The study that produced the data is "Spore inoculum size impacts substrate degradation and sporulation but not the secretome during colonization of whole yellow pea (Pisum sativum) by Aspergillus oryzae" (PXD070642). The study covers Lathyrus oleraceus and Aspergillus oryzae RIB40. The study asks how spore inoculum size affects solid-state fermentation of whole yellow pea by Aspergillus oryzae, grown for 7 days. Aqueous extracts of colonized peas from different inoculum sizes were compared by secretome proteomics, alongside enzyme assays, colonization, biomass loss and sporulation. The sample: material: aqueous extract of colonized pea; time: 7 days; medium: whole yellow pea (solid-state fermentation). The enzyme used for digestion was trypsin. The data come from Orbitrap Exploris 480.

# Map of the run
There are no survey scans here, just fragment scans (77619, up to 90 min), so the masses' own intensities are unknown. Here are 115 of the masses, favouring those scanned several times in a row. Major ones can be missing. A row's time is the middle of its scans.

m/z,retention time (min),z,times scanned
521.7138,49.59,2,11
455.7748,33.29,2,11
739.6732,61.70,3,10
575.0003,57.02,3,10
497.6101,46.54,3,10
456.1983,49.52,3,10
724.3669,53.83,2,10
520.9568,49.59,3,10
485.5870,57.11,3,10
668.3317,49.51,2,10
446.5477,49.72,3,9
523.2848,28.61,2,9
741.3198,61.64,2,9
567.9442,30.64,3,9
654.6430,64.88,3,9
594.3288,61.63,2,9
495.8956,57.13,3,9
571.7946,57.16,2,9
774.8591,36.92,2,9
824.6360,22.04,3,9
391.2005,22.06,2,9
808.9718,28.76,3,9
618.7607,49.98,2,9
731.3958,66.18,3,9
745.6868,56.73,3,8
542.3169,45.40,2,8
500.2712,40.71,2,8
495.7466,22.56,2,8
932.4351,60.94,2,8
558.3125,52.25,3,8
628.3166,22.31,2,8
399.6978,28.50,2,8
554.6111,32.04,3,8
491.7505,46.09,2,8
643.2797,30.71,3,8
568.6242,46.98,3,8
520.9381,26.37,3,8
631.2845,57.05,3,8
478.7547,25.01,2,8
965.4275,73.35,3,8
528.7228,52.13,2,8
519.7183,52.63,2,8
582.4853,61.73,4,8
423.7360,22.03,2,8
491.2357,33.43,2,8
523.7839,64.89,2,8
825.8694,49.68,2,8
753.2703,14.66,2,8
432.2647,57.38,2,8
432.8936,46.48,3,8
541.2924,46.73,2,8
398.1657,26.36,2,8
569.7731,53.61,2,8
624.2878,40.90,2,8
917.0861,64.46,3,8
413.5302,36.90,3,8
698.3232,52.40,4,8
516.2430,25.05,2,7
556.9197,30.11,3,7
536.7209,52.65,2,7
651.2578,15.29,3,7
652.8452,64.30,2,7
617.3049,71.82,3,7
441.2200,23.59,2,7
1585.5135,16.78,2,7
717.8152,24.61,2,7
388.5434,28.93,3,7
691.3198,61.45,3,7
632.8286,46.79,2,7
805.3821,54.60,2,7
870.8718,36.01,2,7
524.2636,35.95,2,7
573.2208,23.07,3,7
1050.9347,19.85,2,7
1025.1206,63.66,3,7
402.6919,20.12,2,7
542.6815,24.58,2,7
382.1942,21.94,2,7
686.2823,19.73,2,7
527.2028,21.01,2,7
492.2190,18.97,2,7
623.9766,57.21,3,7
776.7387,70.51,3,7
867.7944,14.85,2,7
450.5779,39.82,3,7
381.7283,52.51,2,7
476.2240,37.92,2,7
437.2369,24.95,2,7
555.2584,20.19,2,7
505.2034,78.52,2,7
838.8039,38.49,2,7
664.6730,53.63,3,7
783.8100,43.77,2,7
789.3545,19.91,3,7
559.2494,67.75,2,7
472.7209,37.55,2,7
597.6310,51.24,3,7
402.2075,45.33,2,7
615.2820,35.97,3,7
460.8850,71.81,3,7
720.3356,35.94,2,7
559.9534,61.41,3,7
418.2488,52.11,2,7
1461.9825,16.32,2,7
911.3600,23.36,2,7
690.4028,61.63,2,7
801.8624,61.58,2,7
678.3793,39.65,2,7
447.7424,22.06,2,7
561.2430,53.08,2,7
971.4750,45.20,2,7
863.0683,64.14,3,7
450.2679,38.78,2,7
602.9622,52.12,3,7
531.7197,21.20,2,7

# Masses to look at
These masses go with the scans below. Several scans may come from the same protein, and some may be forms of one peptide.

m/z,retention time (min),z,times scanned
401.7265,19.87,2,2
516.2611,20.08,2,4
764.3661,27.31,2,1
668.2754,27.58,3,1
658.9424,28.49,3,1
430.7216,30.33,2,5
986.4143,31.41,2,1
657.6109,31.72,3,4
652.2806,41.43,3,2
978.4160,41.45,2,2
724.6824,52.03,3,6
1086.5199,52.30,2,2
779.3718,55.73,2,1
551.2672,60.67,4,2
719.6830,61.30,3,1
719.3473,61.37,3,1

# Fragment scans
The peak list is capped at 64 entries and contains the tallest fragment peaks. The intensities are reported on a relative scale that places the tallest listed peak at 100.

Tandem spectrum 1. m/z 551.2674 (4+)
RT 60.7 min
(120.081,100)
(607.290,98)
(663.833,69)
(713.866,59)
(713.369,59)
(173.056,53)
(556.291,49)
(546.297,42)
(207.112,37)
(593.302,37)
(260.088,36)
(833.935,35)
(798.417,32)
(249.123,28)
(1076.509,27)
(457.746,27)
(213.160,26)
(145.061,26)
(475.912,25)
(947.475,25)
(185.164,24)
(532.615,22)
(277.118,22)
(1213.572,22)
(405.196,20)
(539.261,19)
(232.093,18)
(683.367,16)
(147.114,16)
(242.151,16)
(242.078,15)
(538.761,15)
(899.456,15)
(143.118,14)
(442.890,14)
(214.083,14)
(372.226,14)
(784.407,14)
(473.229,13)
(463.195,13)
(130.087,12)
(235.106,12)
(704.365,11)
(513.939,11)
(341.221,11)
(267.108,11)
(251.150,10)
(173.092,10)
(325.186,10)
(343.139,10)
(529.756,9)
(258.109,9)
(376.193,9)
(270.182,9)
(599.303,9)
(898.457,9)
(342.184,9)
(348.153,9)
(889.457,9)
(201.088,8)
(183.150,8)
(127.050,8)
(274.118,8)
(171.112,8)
Peptide call: DGSFEAGIVIHEYTHGLSNR
Confidence in the match: near certain, 99%
Source protein: Extracellular metalloproteinase NpI (NpI, Q2U1G7)
Fragment annotation: imm F (120.08); y10^2+ (607.29); y11^2+ (663.83); y12^2+ M+1 (713.87); y12^2+ (713.37); b2 (173.06); y15^3+ (556.29); y5 (546.30); int(SF-CO) (207.11); b3 (260.09); y15^2+ (833.94); y14^2+ (798.42); int(FE-CO) (249.12); y9 (1076.51); int(IV) (213.16); a2 (145.06); y12^3+ (475.91); y8 (947.48); int(IV-CO) (185.16); y14^3+ (532.62); int(FE) (277.12); y10 (1213.57); y10^3+ (405.20); y9^2+ M+1 (539.26); a3 (232.09); y6 (683.37); int(AGI) (242.15); b3-H2O (242.08); y9^2+ (538.76); int(GI-CO) (143.12); y11^3+ (442.89); y7 (784.41); int(SF) (235.11); y12-H2O^2+ (704.37); int(AGIV) (341.22); int(HE) (267.11); int(IH) (251.15); int(EA-CO) (173.09); y9-H2O^2+ (529.76); int(EAG) (258.11); y3 (376.19); int(GIV) (270.18); y16^3+ (599.30); y16^2+ (898.46); y6^2+ (342.18); int(FEA) (348.15); y16-H2O^2+ (889.46); int(EA) (201.09); int(GI) (171.11)

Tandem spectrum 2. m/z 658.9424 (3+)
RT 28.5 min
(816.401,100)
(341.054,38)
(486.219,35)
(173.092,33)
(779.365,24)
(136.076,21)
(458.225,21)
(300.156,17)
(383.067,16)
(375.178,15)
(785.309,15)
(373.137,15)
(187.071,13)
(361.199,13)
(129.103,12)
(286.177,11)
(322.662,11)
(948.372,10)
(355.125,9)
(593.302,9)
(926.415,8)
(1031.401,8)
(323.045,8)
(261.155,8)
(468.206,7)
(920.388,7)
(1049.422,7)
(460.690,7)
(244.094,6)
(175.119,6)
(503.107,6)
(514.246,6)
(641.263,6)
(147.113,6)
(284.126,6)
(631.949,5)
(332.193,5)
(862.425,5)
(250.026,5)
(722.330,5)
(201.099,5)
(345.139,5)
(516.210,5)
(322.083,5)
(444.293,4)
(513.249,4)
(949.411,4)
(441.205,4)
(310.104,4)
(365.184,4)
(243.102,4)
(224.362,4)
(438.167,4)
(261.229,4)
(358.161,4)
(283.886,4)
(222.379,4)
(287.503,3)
Peptide call: AGDTHSTDYTM[Oxidation]GEW[Trp->Kynurenin]AANK
Confidence in the match: very likely, 85%
Source protein: Extracellular metalloproteinase NpI (NpI, Q2U1G7)
Fragment annotation: y7 (779.37); imm Y (136.08); b8 (785.31); y1-H2O (129.10); b9 (948.37); y5 (593.30); y8 (926.42); b10-H2O (1031.40); y2 (261.16); b10 (1049.42); b3 (244.09); y1 (147.11); y3 (332.19); b4 (345.14); b10-H2O^2+ (516.21)

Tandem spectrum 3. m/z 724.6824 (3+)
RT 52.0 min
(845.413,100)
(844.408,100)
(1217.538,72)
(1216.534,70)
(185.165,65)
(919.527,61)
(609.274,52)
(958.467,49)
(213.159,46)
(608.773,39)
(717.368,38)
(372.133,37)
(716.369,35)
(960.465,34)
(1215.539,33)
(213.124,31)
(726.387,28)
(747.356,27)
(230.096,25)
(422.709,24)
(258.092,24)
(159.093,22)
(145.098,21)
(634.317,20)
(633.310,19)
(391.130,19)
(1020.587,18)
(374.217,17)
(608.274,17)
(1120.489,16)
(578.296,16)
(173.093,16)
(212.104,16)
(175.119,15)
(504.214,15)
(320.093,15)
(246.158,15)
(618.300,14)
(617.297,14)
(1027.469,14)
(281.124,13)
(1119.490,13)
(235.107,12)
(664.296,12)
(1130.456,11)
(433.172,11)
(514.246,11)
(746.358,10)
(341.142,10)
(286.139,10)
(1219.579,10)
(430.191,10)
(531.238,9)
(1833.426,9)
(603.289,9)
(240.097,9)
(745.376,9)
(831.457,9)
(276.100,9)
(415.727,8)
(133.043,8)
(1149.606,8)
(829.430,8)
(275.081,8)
Peptide call: LVIDGM[Oxidation]ALQPC[Carbamidomethyl]NPNC[Carbamidomethyl]VQAR
Confidence in the match: near certain, 99%
Source protein: Extracellular metalloproteinase NpI (NpI, Q2U1G7)
Fragment annotation: y7 M+1 (845.41); y7 (844.41); a2 (185.17); y8 (958.47); b2 (213.16); int(PC[Carbamidomethyl]N) (372.13); b7 (716.37); y10 (1215.54); y6 (747.36); y7^2+ (422.71); y5 (633.31); int(DGM[Oxidation]A) (391.13); y3 (374.22); y10^2+ (608.27); y1 (175.12); int(DGM[Oxidation]) (320.09); y2 (246.16); int(IDG) (286.14); int(GM[Oxidation]A) (276.10); imm C(cam) (133.04)

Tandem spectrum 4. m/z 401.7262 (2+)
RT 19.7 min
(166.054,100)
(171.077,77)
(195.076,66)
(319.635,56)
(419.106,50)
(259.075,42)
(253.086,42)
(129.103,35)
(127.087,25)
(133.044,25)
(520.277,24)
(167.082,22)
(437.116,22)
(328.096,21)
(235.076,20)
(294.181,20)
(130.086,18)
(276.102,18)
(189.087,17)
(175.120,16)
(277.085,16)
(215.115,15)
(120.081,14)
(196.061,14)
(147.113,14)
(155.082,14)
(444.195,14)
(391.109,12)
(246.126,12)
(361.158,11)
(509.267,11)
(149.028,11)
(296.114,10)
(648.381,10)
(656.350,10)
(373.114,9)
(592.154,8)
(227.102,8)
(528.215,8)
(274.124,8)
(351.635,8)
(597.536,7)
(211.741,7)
Peptide call: GPKPEFK
Confidence in the match: very likely, 90%
Source protein: Extracellular metalloproteinase NpI (NpI, Q2U1G7)
Fragment annotation: y1-H2O (129.10); a2 (127.09); y4 (520.28); y2 (294.18); y1-NH3 (130.09); imm F (120.08); y1 (147.11); b2 (155.08); b5 (509.27); y5 (648.38); b6 (656.35)

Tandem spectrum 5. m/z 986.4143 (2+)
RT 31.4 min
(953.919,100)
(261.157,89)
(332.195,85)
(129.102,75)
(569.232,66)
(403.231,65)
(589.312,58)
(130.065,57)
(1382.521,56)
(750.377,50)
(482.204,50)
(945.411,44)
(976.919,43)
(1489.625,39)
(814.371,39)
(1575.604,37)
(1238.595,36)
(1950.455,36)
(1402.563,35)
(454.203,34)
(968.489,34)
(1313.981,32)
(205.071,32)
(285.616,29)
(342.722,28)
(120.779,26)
Peptide call: AGDTHSTDYTM[Oxidation]GEWAANK isolated at M+1
Confidence in the match: very likely, 90%
Source protein: Extracellular metalloproteinase NpI (NpI, Q2U1G7)
Fragment annotation: p-CH4SO^2+ (953.92); y2 (261.16); y3 (332.20); y1-H2O (129.10); b6 (569.23); y4 (403.23); y5 (589.31); b13 (1382.52); b5 (482.20); p-H2O^2+ (976.92); y13 (1489.63); a5 (454.20)

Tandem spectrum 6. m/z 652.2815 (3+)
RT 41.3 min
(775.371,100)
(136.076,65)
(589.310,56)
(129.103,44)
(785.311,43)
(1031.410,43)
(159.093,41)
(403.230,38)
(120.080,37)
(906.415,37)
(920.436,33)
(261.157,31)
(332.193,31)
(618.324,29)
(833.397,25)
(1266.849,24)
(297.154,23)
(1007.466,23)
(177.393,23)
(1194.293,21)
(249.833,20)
Against scan 2, this peptide measures about 19.98 Da lighter. Shared peaks include scan 2's b8, y2 and y3. Shifted by that mass: that scan's y8 to 906.42.
Peptide call: AGDTHSTDYTMGEWAANK
Confidence in the match: very likely, 90%
Source protein: Extracellular metalloproteinase NpI (NpI, Q2U1G7)
Fragment annotation: y7 (775.37); imm Y (136.08); y5 (589.31); y1-H2O (129.10); b8 (785.31); b10-H2O (1031.41); imm W (159.09); y4 (403.23); y8 (906.42); y2 (261.16); y3 (332.19); y9 (1007.47)

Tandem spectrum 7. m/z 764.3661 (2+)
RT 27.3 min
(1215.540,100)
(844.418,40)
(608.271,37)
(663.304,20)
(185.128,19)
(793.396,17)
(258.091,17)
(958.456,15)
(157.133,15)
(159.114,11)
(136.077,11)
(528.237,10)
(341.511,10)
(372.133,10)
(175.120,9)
Against scan 3, this peptide measures about 644.31 Da lighter. Shared peaks include scan 3's y1, y7, y8, y10 and y10^2+.
Peptide call: ALQPC[Carbamidomethyl]NPNC[Carbamidomethyl]VQAR
Confidence in the match: very likely, 90%
Source protein: Extracellular metalloproteinase NpI (NpI, Q2U1G7)
Fragment annotation: y10 (1215.54); y7 (844.42); y10^2+ (608.27); b2 (185.13); int(PC[Carbamidomethyl]) (258.09); y8 (958.46); a2 (157.13); int(PC[Carbamidomethyl]N) (372.13); y1 (175.12)

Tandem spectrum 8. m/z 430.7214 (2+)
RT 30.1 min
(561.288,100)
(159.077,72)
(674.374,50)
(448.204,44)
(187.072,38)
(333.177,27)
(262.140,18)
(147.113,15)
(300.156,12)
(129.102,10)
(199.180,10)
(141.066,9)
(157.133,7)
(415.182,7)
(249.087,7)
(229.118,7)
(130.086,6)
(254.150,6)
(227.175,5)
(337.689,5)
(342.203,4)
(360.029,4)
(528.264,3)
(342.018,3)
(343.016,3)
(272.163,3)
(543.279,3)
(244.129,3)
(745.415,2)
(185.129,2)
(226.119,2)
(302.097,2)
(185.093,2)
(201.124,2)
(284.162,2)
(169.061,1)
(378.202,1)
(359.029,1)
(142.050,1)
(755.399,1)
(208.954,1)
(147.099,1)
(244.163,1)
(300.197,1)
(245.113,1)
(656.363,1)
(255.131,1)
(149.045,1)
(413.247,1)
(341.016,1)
Peptide call: DAILDADK
Confidence in the match: near certain, 99%
Source protein: Extracellular metalloproteinase NpI (NpI, Q2U1G7)
Fragment annotation: y5 (561.29); a2 (159.08); y6 (674.37); y4 (448.20); b2 (187.07); y3 (333.18); y2 (262.14); y1 (147.11); b3 (300.16); y1-H2O (129.10); int(IL-CO) (199.18); int(AI-CO) (157.13); int(LDAD) (415.18); int(LD) (229.12); y1-NH3 (130.09); int(IL) (227.18); y6^2+ (337.69); int(ILD) (342.20); b5 (528.26); a3 (272.16); y5-H2O (543.28); y2-H2O (244.13); y7 (745.42); int(AI) (185.13); int(DAD) (302.10); int(LD-CO) (201.12); b2-H2O (169.06); y2-NH3 (245.11); y6-H2O (656.36)

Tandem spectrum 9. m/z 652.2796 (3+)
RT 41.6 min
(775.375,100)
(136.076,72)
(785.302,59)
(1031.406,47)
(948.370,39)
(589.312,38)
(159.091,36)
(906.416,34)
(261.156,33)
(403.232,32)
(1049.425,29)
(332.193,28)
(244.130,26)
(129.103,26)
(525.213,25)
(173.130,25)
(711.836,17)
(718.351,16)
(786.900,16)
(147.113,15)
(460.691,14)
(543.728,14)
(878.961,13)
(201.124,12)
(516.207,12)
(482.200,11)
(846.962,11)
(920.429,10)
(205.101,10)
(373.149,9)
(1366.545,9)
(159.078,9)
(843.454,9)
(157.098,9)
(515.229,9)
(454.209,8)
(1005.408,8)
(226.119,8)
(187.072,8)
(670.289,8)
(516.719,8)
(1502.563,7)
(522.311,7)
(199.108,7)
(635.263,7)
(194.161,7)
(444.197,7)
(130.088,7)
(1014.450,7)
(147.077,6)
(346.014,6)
Same precursor as scan 6 and at about the same time. Recurring here: that scan's b8, y2, y3, y4, y5, y7 and y8.
Peptide call: AGDTHSTDYTMGEWAANK
Confidence in the match: near certain, 99%
Source protein: Extracellular metalloproteinase NpI (NpI, Q2U1G7)
Fragment annotation: y7 (775.38); imm Y (136.08); b8 (785.30); b10-H2O (1031.41); b9 (948.37); y5 (589.31); imm W (159.09); y8 (906.42); y2 (261.16); y4 (403.23); b10 (1049.43); y3 (332.19); y2-NH3 (244.13); y1-H2O (129.10); b10^2+ (525.21); y6 (718.35); y1 (147.11); b10-H2O^2+ (516.21); b5 (482.20); int(GEW) (373.15); b13 (1366.55); int(GE-CO) (159.08); a5 (454.21); int(GE) (187.07); b7 (670.29); y1-NH3 (130.09)

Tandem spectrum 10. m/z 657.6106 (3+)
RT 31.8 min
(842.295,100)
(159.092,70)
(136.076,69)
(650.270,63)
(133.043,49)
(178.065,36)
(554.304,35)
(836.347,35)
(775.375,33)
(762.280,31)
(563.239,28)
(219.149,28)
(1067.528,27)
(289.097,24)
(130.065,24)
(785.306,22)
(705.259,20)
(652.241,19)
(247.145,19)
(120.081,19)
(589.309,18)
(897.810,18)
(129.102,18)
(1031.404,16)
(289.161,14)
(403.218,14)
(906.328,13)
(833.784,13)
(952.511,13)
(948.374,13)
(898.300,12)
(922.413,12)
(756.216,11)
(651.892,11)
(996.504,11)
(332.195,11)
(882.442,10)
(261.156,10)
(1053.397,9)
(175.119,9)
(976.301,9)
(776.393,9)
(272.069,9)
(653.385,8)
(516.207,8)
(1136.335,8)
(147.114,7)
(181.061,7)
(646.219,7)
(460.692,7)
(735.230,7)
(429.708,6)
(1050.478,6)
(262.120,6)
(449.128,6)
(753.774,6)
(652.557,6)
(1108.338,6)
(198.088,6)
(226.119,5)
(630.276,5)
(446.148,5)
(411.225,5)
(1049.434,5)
Compared with scan 2, the neutral mass is about 4.00 Da lighter. The peaks in common include scan 2's b8, b9, b10, y1, y2 and y3. Moved by the same mass: scan 2's y5 to 589.31, y7 to 775.38, y8 to 922.41.
Peptide call: AGDTHSTDYTM[Oxidation]GEWAANK
Confidence in the match: very likely, 90%
Source protein: Extracellular metalloproteinase NpI (NpI, Q2U1G7)
Fragment annotation: imm W (159.09); imm Y (136.08); y7 (775.38); b8 (785.31); y5 (589.31); y1-H2O (129.10); b10-H2O (1031.40); b9 (948.37); y8 (922.41); y3 (332.20); y2 (261.16); b10-H2O^2+ (516.21); y1 (147.11); b10 (1049.43)

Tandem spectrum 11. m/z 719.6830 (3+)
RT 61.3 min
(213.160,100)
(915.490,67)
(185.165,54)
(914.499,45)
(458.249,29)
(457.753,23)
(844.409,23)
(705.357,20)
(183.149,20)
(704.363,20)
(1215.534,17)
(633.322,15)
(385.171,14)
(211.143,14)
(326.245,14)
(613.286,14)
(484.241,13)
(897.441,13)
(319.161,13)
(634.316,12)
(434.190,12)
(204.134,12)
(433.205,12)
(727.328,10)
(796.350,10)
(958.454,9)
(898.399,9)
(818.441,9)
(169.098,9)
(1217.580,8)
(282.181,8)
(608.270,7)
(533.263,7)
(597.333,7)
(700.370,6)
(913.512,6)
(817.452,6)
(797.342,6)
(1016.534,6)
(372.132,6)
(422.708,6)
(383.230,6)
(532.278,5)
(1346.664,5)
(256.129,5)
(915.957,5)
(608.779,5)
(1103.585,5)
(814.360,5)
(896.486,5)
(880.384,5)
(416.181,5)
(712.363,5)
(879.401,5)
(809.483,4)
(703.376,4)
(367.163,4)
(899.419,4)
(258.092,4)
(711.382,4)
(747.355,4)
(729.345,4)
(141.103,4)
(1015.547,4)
Peptide call: LVIDGMALQPC[Carbamidomethyl]NPNC[Carbamidomethyl]VQAR isolated at M+1
Confidence in the match: very likely, 85%
Source protein: Extracellular metalloproteinase NpI (NpI, Q2U1G7)
Fragment annotation: b2 (213.16); a2 (185.17); y7 (844.41); y10 (1215.53); b3 (326.25); y8 (958.45); y10^2+ (608.27); b7 (700.37); int(PC[Carbamidomethyl]N) (372.13); y7^2+ (422.71); y6 (747.36)

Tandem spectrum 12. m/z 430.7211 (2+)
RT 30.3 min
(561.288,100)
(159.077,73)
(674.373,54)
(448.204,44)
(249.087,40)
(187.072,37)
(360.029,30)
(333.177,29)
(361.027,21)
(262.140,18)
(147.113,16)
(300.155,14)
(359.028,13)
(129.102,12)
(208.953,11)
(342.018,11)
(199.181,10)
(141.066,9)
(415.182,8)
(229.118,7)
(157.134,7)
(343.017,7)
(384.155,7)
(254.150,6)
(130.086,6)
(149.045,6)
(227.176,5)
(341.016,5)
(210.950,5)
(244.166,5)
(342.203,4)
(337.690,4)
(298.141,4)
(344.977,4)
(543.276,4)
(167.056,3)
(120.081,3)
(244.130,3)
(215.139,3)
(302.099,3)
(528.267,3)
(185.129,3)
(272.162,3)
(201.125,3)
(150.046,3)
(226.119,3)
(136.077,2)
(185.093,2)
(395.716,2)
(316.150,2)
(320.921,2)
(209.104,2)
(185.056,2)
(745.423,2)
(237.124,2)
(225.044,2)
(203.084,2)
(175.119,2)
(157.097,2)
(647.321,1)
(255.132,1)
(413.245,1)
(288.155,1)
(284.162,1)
Same precursor as scan 8 and at about the same time. Recurring here: scan 8's b5, y1, y2, y3, y4, y5, y6 and y6^2+.
Peptide call: DAILDADK
Confidence in the match: near certain, 99%
Source protein: Extracellular metalloproteinase NpI (NpI, Q2U1G7)
Fragment annotation: y5 (561.29); a2 (159.08); y6 (674.37); y4 (448.20); b2 (187.07); y3 (333.18); y2 (262.14); y1 (147.11); b3 (300.16); y1-H2O (129.10); int(IL-CO) (199.18); int(LDAD) (415.18); int(LD) (229.12); int(AI-CO) (157.13); y1-NH3 (130.09); int(IL) (227.18); int(ILD) (342.20); y6^2+ (337.69); y5-H2O (543.28); y2-H2O (244.13); int(DAD) (302.10); b5 (528.27); int(AI) (185.13); a3 (272.16); int(LD-CO) (201.13); y3-NH3 (316.15)

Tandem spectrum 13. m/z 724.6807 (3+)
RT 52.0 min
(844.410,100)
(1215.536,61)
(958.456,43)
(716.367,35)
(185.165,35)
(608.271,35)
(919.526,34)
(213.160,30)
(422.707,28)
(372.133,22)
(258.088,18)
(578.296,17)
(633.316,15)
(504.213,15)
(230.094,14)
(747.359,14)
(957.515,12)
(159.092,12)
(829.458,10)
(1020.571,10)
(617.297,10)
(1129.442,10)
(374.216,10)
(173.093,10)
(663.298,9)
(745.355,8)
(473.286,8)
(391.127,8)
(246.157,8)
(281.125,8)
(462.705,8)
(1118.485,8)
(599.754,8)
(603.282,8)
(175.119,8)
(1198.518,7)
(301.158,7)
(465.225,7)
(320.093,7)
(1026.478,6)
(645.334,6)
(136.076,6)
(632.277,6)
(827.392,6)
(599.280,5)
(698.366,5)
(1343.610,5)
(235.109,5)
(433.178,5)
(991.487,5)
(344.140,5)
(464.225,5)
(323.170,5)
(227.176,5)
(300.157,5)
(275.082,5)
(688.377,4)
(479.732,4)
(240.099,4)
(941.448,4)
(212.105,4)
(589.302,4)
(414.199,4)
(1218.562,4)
The same precursor as scan 3 and at about the same time. Shared peaks include that scan's y3, y5, y6, y7, y7^2+, y8, y10 and y10^2+.
Peptide call: LVIDGM[Oxidation]ALQPC[Carbamidomethyl]NPNC[Carbamidomethyl]VQAR
Confidence in the match: near certain, 99%
Source protein: Extracellular metalloproteinase NpI (NpI, Q2U1G7)
Fragment annotation: y7 (844.41); y10 (1215.54); y8 (958.46); b7 (716.37); a2 (185.17); y10^2+ (608.27); b2 (213.16); y7^2+ (422.71); int(PC[Carbamidomethyl]N) (372.13); y5 (633.32); y6 (747.36); b9 (957.52); b8 (829.46); y3 (374.22); y4 (473.29); int(DGM[Oxidation]A) (391.13); y2 (246.16); y9 (1118.49); y10-NH3^2+ (599.75); y1 (175.12); y10-NH3 (1198.52); int(DGM[Oxidation]) (320.09); b6 (645.33); y7-NH3 (827.39); b7-H2O (698.37); y11 (1343.61); int(IDGM[Oxidation]) (433.18); int(C[Carbamidomethyl]N) (275.08); y8^2+ (479.73); int(NP) (212.11); y7-NH3^2+ (414.20)

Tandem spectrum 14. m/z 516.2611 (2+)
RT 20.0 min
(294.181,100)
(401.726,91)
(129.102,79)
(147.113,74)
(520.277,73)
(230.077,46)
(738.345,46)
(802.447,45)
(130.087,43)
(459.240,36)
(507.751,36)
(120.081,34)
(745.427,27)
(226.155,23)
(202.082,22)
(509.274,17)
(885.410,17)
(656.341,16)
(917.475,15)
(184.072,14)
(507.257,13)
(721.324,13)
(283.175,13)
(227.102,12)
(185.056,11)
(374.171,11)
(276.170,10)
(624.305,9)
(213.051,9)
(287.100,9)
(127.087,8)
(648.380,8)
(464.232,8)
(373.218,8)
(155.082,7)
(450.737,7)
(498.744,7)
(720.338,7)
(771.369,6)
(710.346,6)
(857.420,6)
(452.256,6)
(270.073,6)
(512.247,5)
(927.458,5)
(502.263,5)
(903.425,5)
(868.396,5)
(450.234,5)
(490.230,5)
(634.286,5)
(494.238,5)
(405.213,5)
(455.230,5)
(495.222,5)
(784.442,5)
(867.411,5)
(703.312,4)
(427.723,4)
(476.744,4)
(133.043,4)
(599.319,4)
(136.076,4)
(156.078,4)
Compared with scan 4, this peptide measures about 229.07 Da heavier. Shared peaks include that scan's y1, y2, y4 and y5. Moved by the same mass: scan 4's b5 to 738.35 (b7 here), b6 to 885.41 (b8 here).
Peptide call: NDGPKPEFK
Confidence in the match: near certain, 99%
Source protein: Extracellular metalloproteinase NpI (NpI, Q2U1G7)
Fragment annotation: y2 (294.18); y7^2+ (401.73); y1-H2O (129.10); y1 (147.11); y4 (520.28); b2 (230.08); b7 (738.35); y7 (802.45); y1-NH3 (130.09); y8^2+ (459.24); p-NH3^2+ (507.75); imm F (120.08); y6 (745.43); int(PK) (226.16); a2 (202.08); b8 (885.41); y8 (917.48); p-H2O^2+ (507.26); b7-NH3 (721.32); int(GPK) (283.18); int(PE) (227.10); int(PEF) (374.17); y2-H2O (276.17); b2-NH3 (213.05); b3 (287.10); int(GP-CO) (127.09); y5 (648.38); y6^2+ (373.22); int(GP) (155.08); b7-H2O (720.34); a7 (710.35); a8 (857.42); b3-NH3 (270.07); b5 (512.25); y4-H2O (502.26); y8-H2O^2+ (450.23); b5-H2O (494.24); y3-H2O (405.21); b5-NH3 (495.22); y7-H2O (784.44); b8-H2O (867.41); int(PKPEF) (599.32)

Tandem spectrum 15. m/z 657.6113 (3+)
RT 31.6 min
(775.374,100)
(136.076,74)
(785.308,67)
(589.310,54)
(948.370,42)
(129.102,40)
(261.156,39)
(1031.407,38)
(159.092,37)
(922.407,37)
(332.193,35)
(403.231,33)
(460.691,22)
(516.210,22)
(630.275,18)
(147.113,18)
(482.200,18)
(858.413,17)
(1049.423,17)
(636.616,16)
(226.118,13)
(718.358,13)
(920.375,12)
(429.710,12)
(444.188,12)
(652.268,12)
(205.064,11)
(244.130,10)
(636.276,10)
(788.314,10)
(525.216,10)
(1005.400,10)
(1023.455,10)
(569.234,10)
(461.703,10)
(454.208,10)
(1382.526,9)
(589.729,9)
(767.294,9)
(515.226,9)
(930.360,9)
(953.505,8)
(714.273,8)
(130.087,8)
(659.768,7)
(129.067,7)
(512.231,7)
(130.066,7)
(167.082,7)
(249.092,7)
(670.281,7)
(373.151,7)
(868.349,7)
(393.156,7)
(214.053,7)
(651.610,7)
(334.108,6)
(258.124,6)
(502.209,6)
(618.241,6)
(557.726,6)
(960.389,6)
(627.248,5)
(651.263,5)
The same precursor as scan 10 and at about the same time. The peaks in common include that scan's b9, b10, y1, y2, y3, y5, y7 and y8.
Peptide call: AGDTHSTDYTM[Oxidation]GEWAANK
Confidence in the match: near certain, 99%
Source protein: Extracellular metalloproteinase NpI (NpI, Q2U1G7)
Fragment annotation: y7 (775.37); imm Y (136.08); b8 (785.31); y5 (589.31); b9 (948.37); y1-H2O (129.10); y2 (261.16); b10-H2O (1031.41); imm W (159.09); y8 (922.41); y3 (332.19); y4 (403.23); b10-H2O^2+ (516.21); y1 (147.11); b5 (482.20); y8-CH4SO (858.41); b10 (1049.42); p-CH4SO^3+ M+1 (636.62); y6 (718.36); a9 (920.38); y8-CH4SO^2+ (429.71); int(GEWA) (444.19); b7-H2O (652.27); int(M[Oxidation]G) (205.06); y2-NH3 (244.13); p-CH4SO^3+ (636.28); b10^2+ (525.22); y9 (1023.46); b6 (569.23); y8^2+ (461.70); a5 (454.21); b13 (1382.53); b11-H2O^2+ (589.73); b8-H2O (767.29); b9-H2O (930.36); y1-NH3 (130.09); b2 (129.07); y9^2+ (512.23); int(TM[Oxidation]) (249.09); b7 (670.28); int(GEW) (373.15); b8^2+ (393.16); p-H2O^3+ (651.61); int(M[Oxidation]GE) (334.11); int(WA) (258.12); b12-H2O^2+ (618.24); b12^2+ (627.25)

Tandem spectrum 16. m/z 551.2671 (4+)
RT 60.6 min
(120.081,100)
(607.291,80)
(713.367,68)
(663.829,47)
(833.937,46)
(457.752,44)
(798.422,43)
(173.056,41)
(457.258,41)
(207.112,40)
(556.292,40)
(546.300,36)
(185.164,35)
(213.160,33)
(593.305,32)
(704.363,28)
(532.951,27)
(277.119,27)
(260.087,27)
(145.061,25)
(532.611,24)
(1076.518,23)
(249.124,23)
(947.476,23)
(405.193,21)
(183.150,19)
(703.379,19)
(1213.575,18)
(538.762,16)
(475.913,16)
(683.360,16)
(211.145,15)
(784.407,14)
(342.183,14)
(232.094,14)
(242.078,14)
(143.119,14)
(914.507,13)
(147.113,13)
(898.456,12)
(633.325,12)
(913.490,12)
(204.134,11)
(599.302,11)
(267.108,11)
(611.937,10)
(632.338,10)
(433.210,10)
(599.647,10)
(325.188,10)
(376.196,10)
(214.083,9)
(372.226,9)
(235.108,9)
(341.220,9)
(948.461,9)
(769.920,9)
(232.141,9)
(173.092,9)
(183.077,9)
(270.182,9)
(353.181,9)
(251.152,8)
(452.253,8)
The same precursor as scan 1 and at about the same time. Shared peaks include that scan's y12^2+, y12^3+, y14^2+, y14^3+, y15^2+, y15^3+, y16^2+ and y16^3+.
Peptide call: DGSFEAGIVIHEYTHGLSNR
Confidence in the match: near certain, 99%
Source protein: Extracellular metalloproteinase NpI (NpI, Q2U1G7)
Fragment annotation: imm F (120.08); y10^2+ (607.29); y12^2+ (713.37); y11^2+ (663.83); y15^2+ (833.94); y14^2+ (798.42); b2 (173.06); int(SF-CO) (207.11); y15^3+ (556.29); y5 (546.30); int(IV-CO) (185.16); int(IV) (213.16); y12-H2O^2+ (704.36); int(FE) (277.12); b3 (260.09); a2 (145.06); y14^3+ (532.61); y9 (1076.52); int(FE-CO) (249.12); y8 (947.48); y10^3+ (405.19); y10 (1213.58); y9^2+ (538.76); y12^3+ (475.91); y6 (683.36); y7 (784.41); y6^2+ (342.18); a3 (232.09); b3-H2O (242.08); y16^2+ (898.46); y16^3+ (599.30); int(HE) (267.11); y3 (376.20); int(SF) (235.11); int(AGIV) (341.22); b18-H2O^2+ (948.46); y13^2+ (769.92); int(GIV) (270.18); int(IH) (251.15)

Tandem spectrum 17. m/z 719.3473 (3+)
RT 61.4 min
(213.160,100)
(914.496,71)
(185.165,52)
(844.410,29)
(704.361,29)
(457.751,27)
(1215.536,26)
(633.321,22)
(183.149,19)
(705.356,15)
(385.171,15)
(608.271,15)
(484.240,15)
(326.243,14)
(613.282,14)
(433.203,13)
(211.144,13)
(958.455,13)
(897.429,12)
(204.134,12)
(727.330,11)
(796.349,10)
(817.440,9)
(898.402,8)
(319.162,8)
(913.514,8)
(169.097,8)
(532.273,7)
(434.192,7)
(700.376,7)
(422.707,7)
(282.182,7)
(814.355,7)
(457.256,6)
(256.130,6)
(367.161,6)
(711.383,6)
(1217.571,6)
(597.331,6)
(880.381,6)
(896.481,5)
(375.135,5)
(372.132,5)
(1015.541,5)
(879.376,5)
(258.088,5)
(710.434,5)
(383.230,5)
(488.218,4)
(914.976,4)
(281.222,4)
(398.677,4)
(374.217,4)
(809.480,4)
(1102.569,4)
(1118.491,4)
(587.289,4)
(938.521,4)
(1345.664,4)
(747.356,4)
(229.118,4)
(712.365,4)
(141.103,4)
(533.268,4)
Against scan 13, this peptide measures about 16.00 Da lighter. Shared peaks include scan 13's y5, y6, y7, y7^2+, y8, y9, y10 and y10^2+. Shifted by that mass: scan 13's b7 to 700.38.
Peptide call: LVIDGMALQPC[Carbamidomethyl]NPNC[Carbamidomethyl]VQAR
Confidence in the match: near certain, 99%
Source protein: Extracellular metalloproteinase NpI (NpI, Q2U1G7)
Fragment annotation: b2 (213.16); a2 (185.17); y7 (844.41); y10 (1215.54); y5 (633.32); y10^2+ (608.27); b3 (326.24); y8 (958.46); b7 (700.38); y7^2+ (422.71); int(DGMA) (375.14); int(PC[Carbamidomethyl]N) (372.13); y3 (374.22); y9 (1118.49); y6 (747.36)

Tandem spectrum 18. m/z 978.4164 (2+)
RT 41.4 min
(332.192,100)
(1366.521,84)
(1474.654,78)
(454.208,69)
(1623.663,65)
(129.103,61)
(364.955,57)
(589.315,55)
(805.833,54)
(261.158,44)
Peptide call: AGDTHSTDYTMGEWAANK isolated at M+1
Confidence in the match: toss-up, 60%
Source protein: Extracellular metalloproteinase NpI (NpI, Q2U1G7), if the peptide is right
Fragment annotation: y3 (332.19); b13 (1366.52); b15 (1623.66); y1-H2O (129.10); y5 (589.32); y2 (261.16)

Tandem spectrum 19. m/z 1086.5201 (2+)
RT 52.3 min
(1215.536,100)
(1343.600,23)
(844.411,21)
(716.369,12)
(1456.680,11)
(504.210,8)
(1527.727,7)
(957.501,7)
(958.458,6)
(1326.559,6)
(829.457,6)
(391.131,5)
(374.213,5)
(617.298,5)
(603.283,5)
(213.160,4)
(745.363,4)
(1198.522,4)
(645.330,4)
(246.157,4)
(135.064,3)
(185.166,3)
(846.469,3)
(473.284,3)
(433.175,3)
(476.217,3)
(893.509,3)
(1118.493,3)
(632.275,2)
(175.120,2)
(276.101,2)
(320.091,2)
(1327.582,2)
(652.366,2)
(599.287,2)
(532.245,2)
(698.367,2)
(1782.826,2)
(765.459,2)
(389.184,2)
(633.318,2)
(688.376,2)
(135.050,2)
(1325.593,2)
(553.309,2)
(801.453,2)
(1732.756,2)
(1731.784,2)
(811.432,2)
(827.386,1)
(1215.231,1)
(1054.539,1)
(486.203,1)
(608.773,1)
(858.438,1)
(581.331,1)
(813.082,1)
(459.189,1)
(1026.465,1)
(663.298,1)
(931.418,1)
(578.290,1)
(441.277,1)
The same neutral mass as scan 3, in a different charge state and at about the same time. Shared peaks include scan 3's b7, y1, y2, y3, y5, y7, y8 and y10.
Peptide call: LVIDGM[Oxidation]ALQPC[Carbamidomethyl]NPNC[Carbamidomethyl]VQAR
Confidence in the match: near certain, 99%
Source protein: Extracellular metalloproteinase NpI (NpI, Q2U1G7)
Fragment annotation: y10 (1215.54); y11 (1343.60); y7 (844.41); b7 (716.37); y12 (1456.68); y13 (1527.73); b9 (957.50); y8 (958.46); y11-NH3 (1326.56); b8 (829.46); int(DGM[Oxidation]A) (391.13); y3 (374.21); b2 (213.16); y10-NH3 (1198.52); b6 (645.33); y2 (246.16); a2 (185.17); y4 (473.28); int(IDGM[Oxidation]) (433.18); b9-CH4SO (893.51); y9 (1118.49); y1 (175.12); int(GM[Oxidation]A) (276.10); int(DGM[Oxidation]) (320.09); b7-CH4SO (652.37); b7-H2O (698.37); b8-CH4SO (765.46); int(GM[Oxidation]AL) (389.18); y5 (633.32); a7 (688.38); a8 (801.45); y15 (1731.78); b8-H2O (811.43); y7-NH3 (827.39); b6-CH4SO (581.33); b4 (441.28)

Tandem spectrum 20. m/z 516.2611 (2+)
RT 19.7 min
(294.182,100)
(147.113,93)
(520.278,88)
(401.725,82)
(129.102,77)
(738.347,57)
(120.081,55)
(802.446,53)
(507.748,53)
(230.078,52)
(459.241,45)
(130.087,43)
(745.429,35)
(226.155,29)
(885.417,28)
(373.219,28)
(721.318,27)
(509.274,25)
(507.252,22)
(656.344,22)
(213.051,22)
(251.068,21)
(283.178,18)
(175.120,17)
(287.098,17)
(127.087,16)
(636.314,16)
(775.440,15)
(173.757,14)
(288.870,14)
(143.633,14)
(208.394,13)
The same precursor as scan 14 and at about the same time. Recurring here: that scan's y1, y2, y4, y6, y6^2+, y7, y7^2+ and y8^2+.
Peptide call: NDGPKPEFK
Confidence in the match: near certain, 99%
Source protein: Extracellular metalloproteinase NpI (NpI, Q2U1G7)
Fragment annotation: y2 (294.18); y1 (147.11); y4 (520.28); y7^2+ (401.73); y1-H2O (129.10); b7 (738.35); imm F (120.08); y7 (802.45); p-NH3^2+ (507.75); b2 (230.08); y8^2+ (459.24); y1-NH3 (130.09); y6 (745.43); int(PK) (226.16); b8 (885.42); y6^2+ (373.22); b7-NH3 (721.32); p-H2O^2+ (507.25); b2-NH3 (213.05); int(GPK) (283.18); b3 (287.10)

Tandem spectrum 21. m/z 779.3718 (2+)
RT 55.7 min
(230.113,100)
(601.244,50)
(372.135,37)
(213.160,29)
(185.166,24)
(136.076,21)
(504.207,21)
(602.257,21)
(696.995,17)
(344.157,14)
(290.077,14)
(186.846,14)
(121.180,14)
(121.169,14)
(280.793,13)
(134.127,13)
Compared with scan 13, the neutral mass is about 614.29 Da lighter. Recurring here: that scan's b2. Shifted by that mass: scan 13's y7 to 230.11 (y2 here), y8 to 344.16 (y3 here), y10 to 601.24 (y5 here).
Peptide call: LVIDGM[Oxidation]ALQPC[Carbamidomethyl]NPN
Confidence in the match: very likely, 85%
Source protein: Extracellular metalloproteinase NpI (NpI, Q2U1G7)
Fragment annotation: y2 (230.11); y5 (601.24); int(PC[Carbamidomethyl]N) (372.14); b2 (213.16); a2 (185.17); y3 (344.16)

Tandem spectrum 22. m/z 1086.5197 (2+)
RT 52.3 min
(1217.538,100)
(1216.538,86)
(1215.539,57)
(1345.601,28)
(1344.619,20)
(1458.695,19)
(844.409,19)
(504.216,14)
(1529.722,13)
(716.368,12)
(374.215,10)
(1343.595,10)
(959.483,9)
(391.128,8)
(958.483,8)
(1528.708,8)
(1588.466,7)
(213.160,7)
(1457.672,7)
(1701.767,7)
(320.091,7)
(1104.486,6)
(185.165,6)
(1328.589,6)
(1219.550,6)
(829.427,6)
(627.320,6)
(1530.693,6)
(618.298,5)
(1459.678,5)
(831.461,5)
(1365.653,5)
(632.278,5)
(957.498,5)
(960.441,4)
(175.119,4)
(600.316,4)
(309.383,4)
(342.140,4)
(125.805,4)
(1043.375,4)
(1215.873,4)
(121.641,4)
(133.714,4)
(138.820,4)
Same neutral mass as scan 3, at another charge and at about the same time. Recurring here: that scan's b2, b7, y1, y3, y7 and y10.
Peptide call: LVIDGM[Oxidation]ALQPC[Carbamidomethyl]NPNC[Carbamidomethyl]VQAR
Confidence in the match: very likely, 90%
Source protein: Extracellular metalloproteinase NpI (NpI, Q2U1G7)
Fragment annotation: y10 M+2 (1217.54); y10 M+1 (1216.54); y10 (1215.54); y7 (844.41); b7 (716.37); y3 (374.22); y11 (1343.60); int(DGM[Oxidation]A) (391.13); b2 (213.16); int(DGM[Oxidation]) (320.09); a2 (185.17); b6-H2O (627.32); y1 (175.12)

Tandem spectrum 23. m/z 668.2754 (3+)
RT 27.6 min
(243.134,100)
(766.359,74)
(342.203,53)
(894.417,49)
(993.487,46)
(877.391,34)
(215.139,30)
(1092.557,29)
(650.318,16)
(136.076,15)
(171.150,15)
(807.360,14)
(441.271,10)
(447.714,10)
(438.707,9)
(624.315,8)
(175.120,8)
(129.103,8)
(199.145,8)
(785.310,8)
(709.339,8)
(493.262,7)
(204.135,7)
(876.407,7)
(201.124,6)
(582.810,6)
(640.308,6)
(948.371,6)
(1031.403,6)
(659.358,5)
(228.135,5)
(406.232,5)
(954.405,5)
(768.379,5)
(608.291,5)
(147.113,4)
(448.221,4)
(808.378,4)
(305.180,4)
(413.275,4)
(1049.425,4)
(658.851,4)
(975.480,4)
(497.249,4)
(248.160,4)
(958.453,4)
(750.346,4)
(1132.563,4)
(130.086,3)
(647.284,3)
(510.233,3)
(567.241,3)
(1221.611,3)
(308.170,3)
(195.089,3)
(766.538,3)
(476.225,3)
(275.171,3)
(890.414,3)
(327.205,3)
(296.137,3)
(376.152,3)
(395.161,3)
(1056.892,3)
Peptide call: AGDTHSTDYTM[Oxidation]GEW[Dioxidation]AANK
Confidence in the match: long shot, 35%
Source protein: Extracellular metalloproteinase NpI (NpI, Q2U1G7), if the peptide is right
Fragment annotation: imm Y (136.08); y7 (807.36); y1-H2O (129.10); b8 (785.31); b9 (948.37); b10-H2O (1031.40); y8 (954.41); y1 (147.11); b10 (1049.43); y6 (750.35); y1-NH3 (130.09)

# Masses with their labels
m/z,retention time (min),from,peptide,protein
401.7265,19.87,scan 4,GPKPEFK,NpI
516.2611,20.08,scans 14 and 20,NDGPKPEFK,NpI
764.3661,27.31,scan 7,ALQPC[Carbamidomethyl]NPNC[Carbamidomethyl]VQAR,NpI
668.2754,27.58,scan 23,AGDTHSTDYTM[Oxidation]GEW[Dioxidation]AANK (only a guess),"NpI, if the peptide is right"
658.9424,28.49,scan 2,AGDTHSTDYTM[Oxidation]GEW[Trp->Kynurenin]AANK,NpI
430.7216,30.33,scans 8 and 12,DAILDADK,NpI
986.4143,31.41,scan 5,AGDTHSTDYTM[Oxidation]GEWAANK isolated at M+1,NpI
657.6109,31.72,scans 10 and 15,AGDTHSTDYTM[Oxidation]GEWAANK,NpI
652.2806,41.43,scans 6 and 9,AGDTHSTDYTMGEWAANK,NpI
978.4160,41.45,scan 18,AGDTHSTDYTMGEWAANK isolated at M+1 (uncertain),"NpI, if the peptide is right"
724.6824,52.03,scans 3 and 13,LVIDGM[Oxidation]ALQPC[Carbamidomethyl]NPNC[Carbamidomethyl]VQAR,NpI
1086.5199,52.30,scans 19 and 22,LVIDGM[Oxidation]ALQPC[Carbamidomethyl]NPNC[Carbamidomethyl]VQAR,NpI
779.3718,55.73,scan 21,LVIDGM[Oxidation]ALQPC[Carbamidomethyl]NPN,NpI
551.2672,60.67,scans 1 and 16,DGSFEAGIVIHEYTHGLSNR,NpI
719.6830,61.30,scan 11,LVIDGMALQPC[Carbamidomethyl]NPNC[Carbamidomethyl]VQAR isolated at M+1,NpI
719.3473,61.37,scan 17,LVIDGMALQPC[Carbamidomethyl]NPNC[Carbamidomethyl]VQAR,NpI

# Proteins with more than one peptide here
- Scans 1, 2, 3, 4, 5, 6, 7, 8, 9, 10, 11, 12, 13, 14, 15, 16, 17, 19, 20, 21 and 22: 8 peptides of Extracellular metalloproteinase NpI (NpI, Q2U1G7). These scans cover residues 419-438, 473-490, 544-552 and 566-592 of its 634 residues. Scans 18 and 23 may belong here too.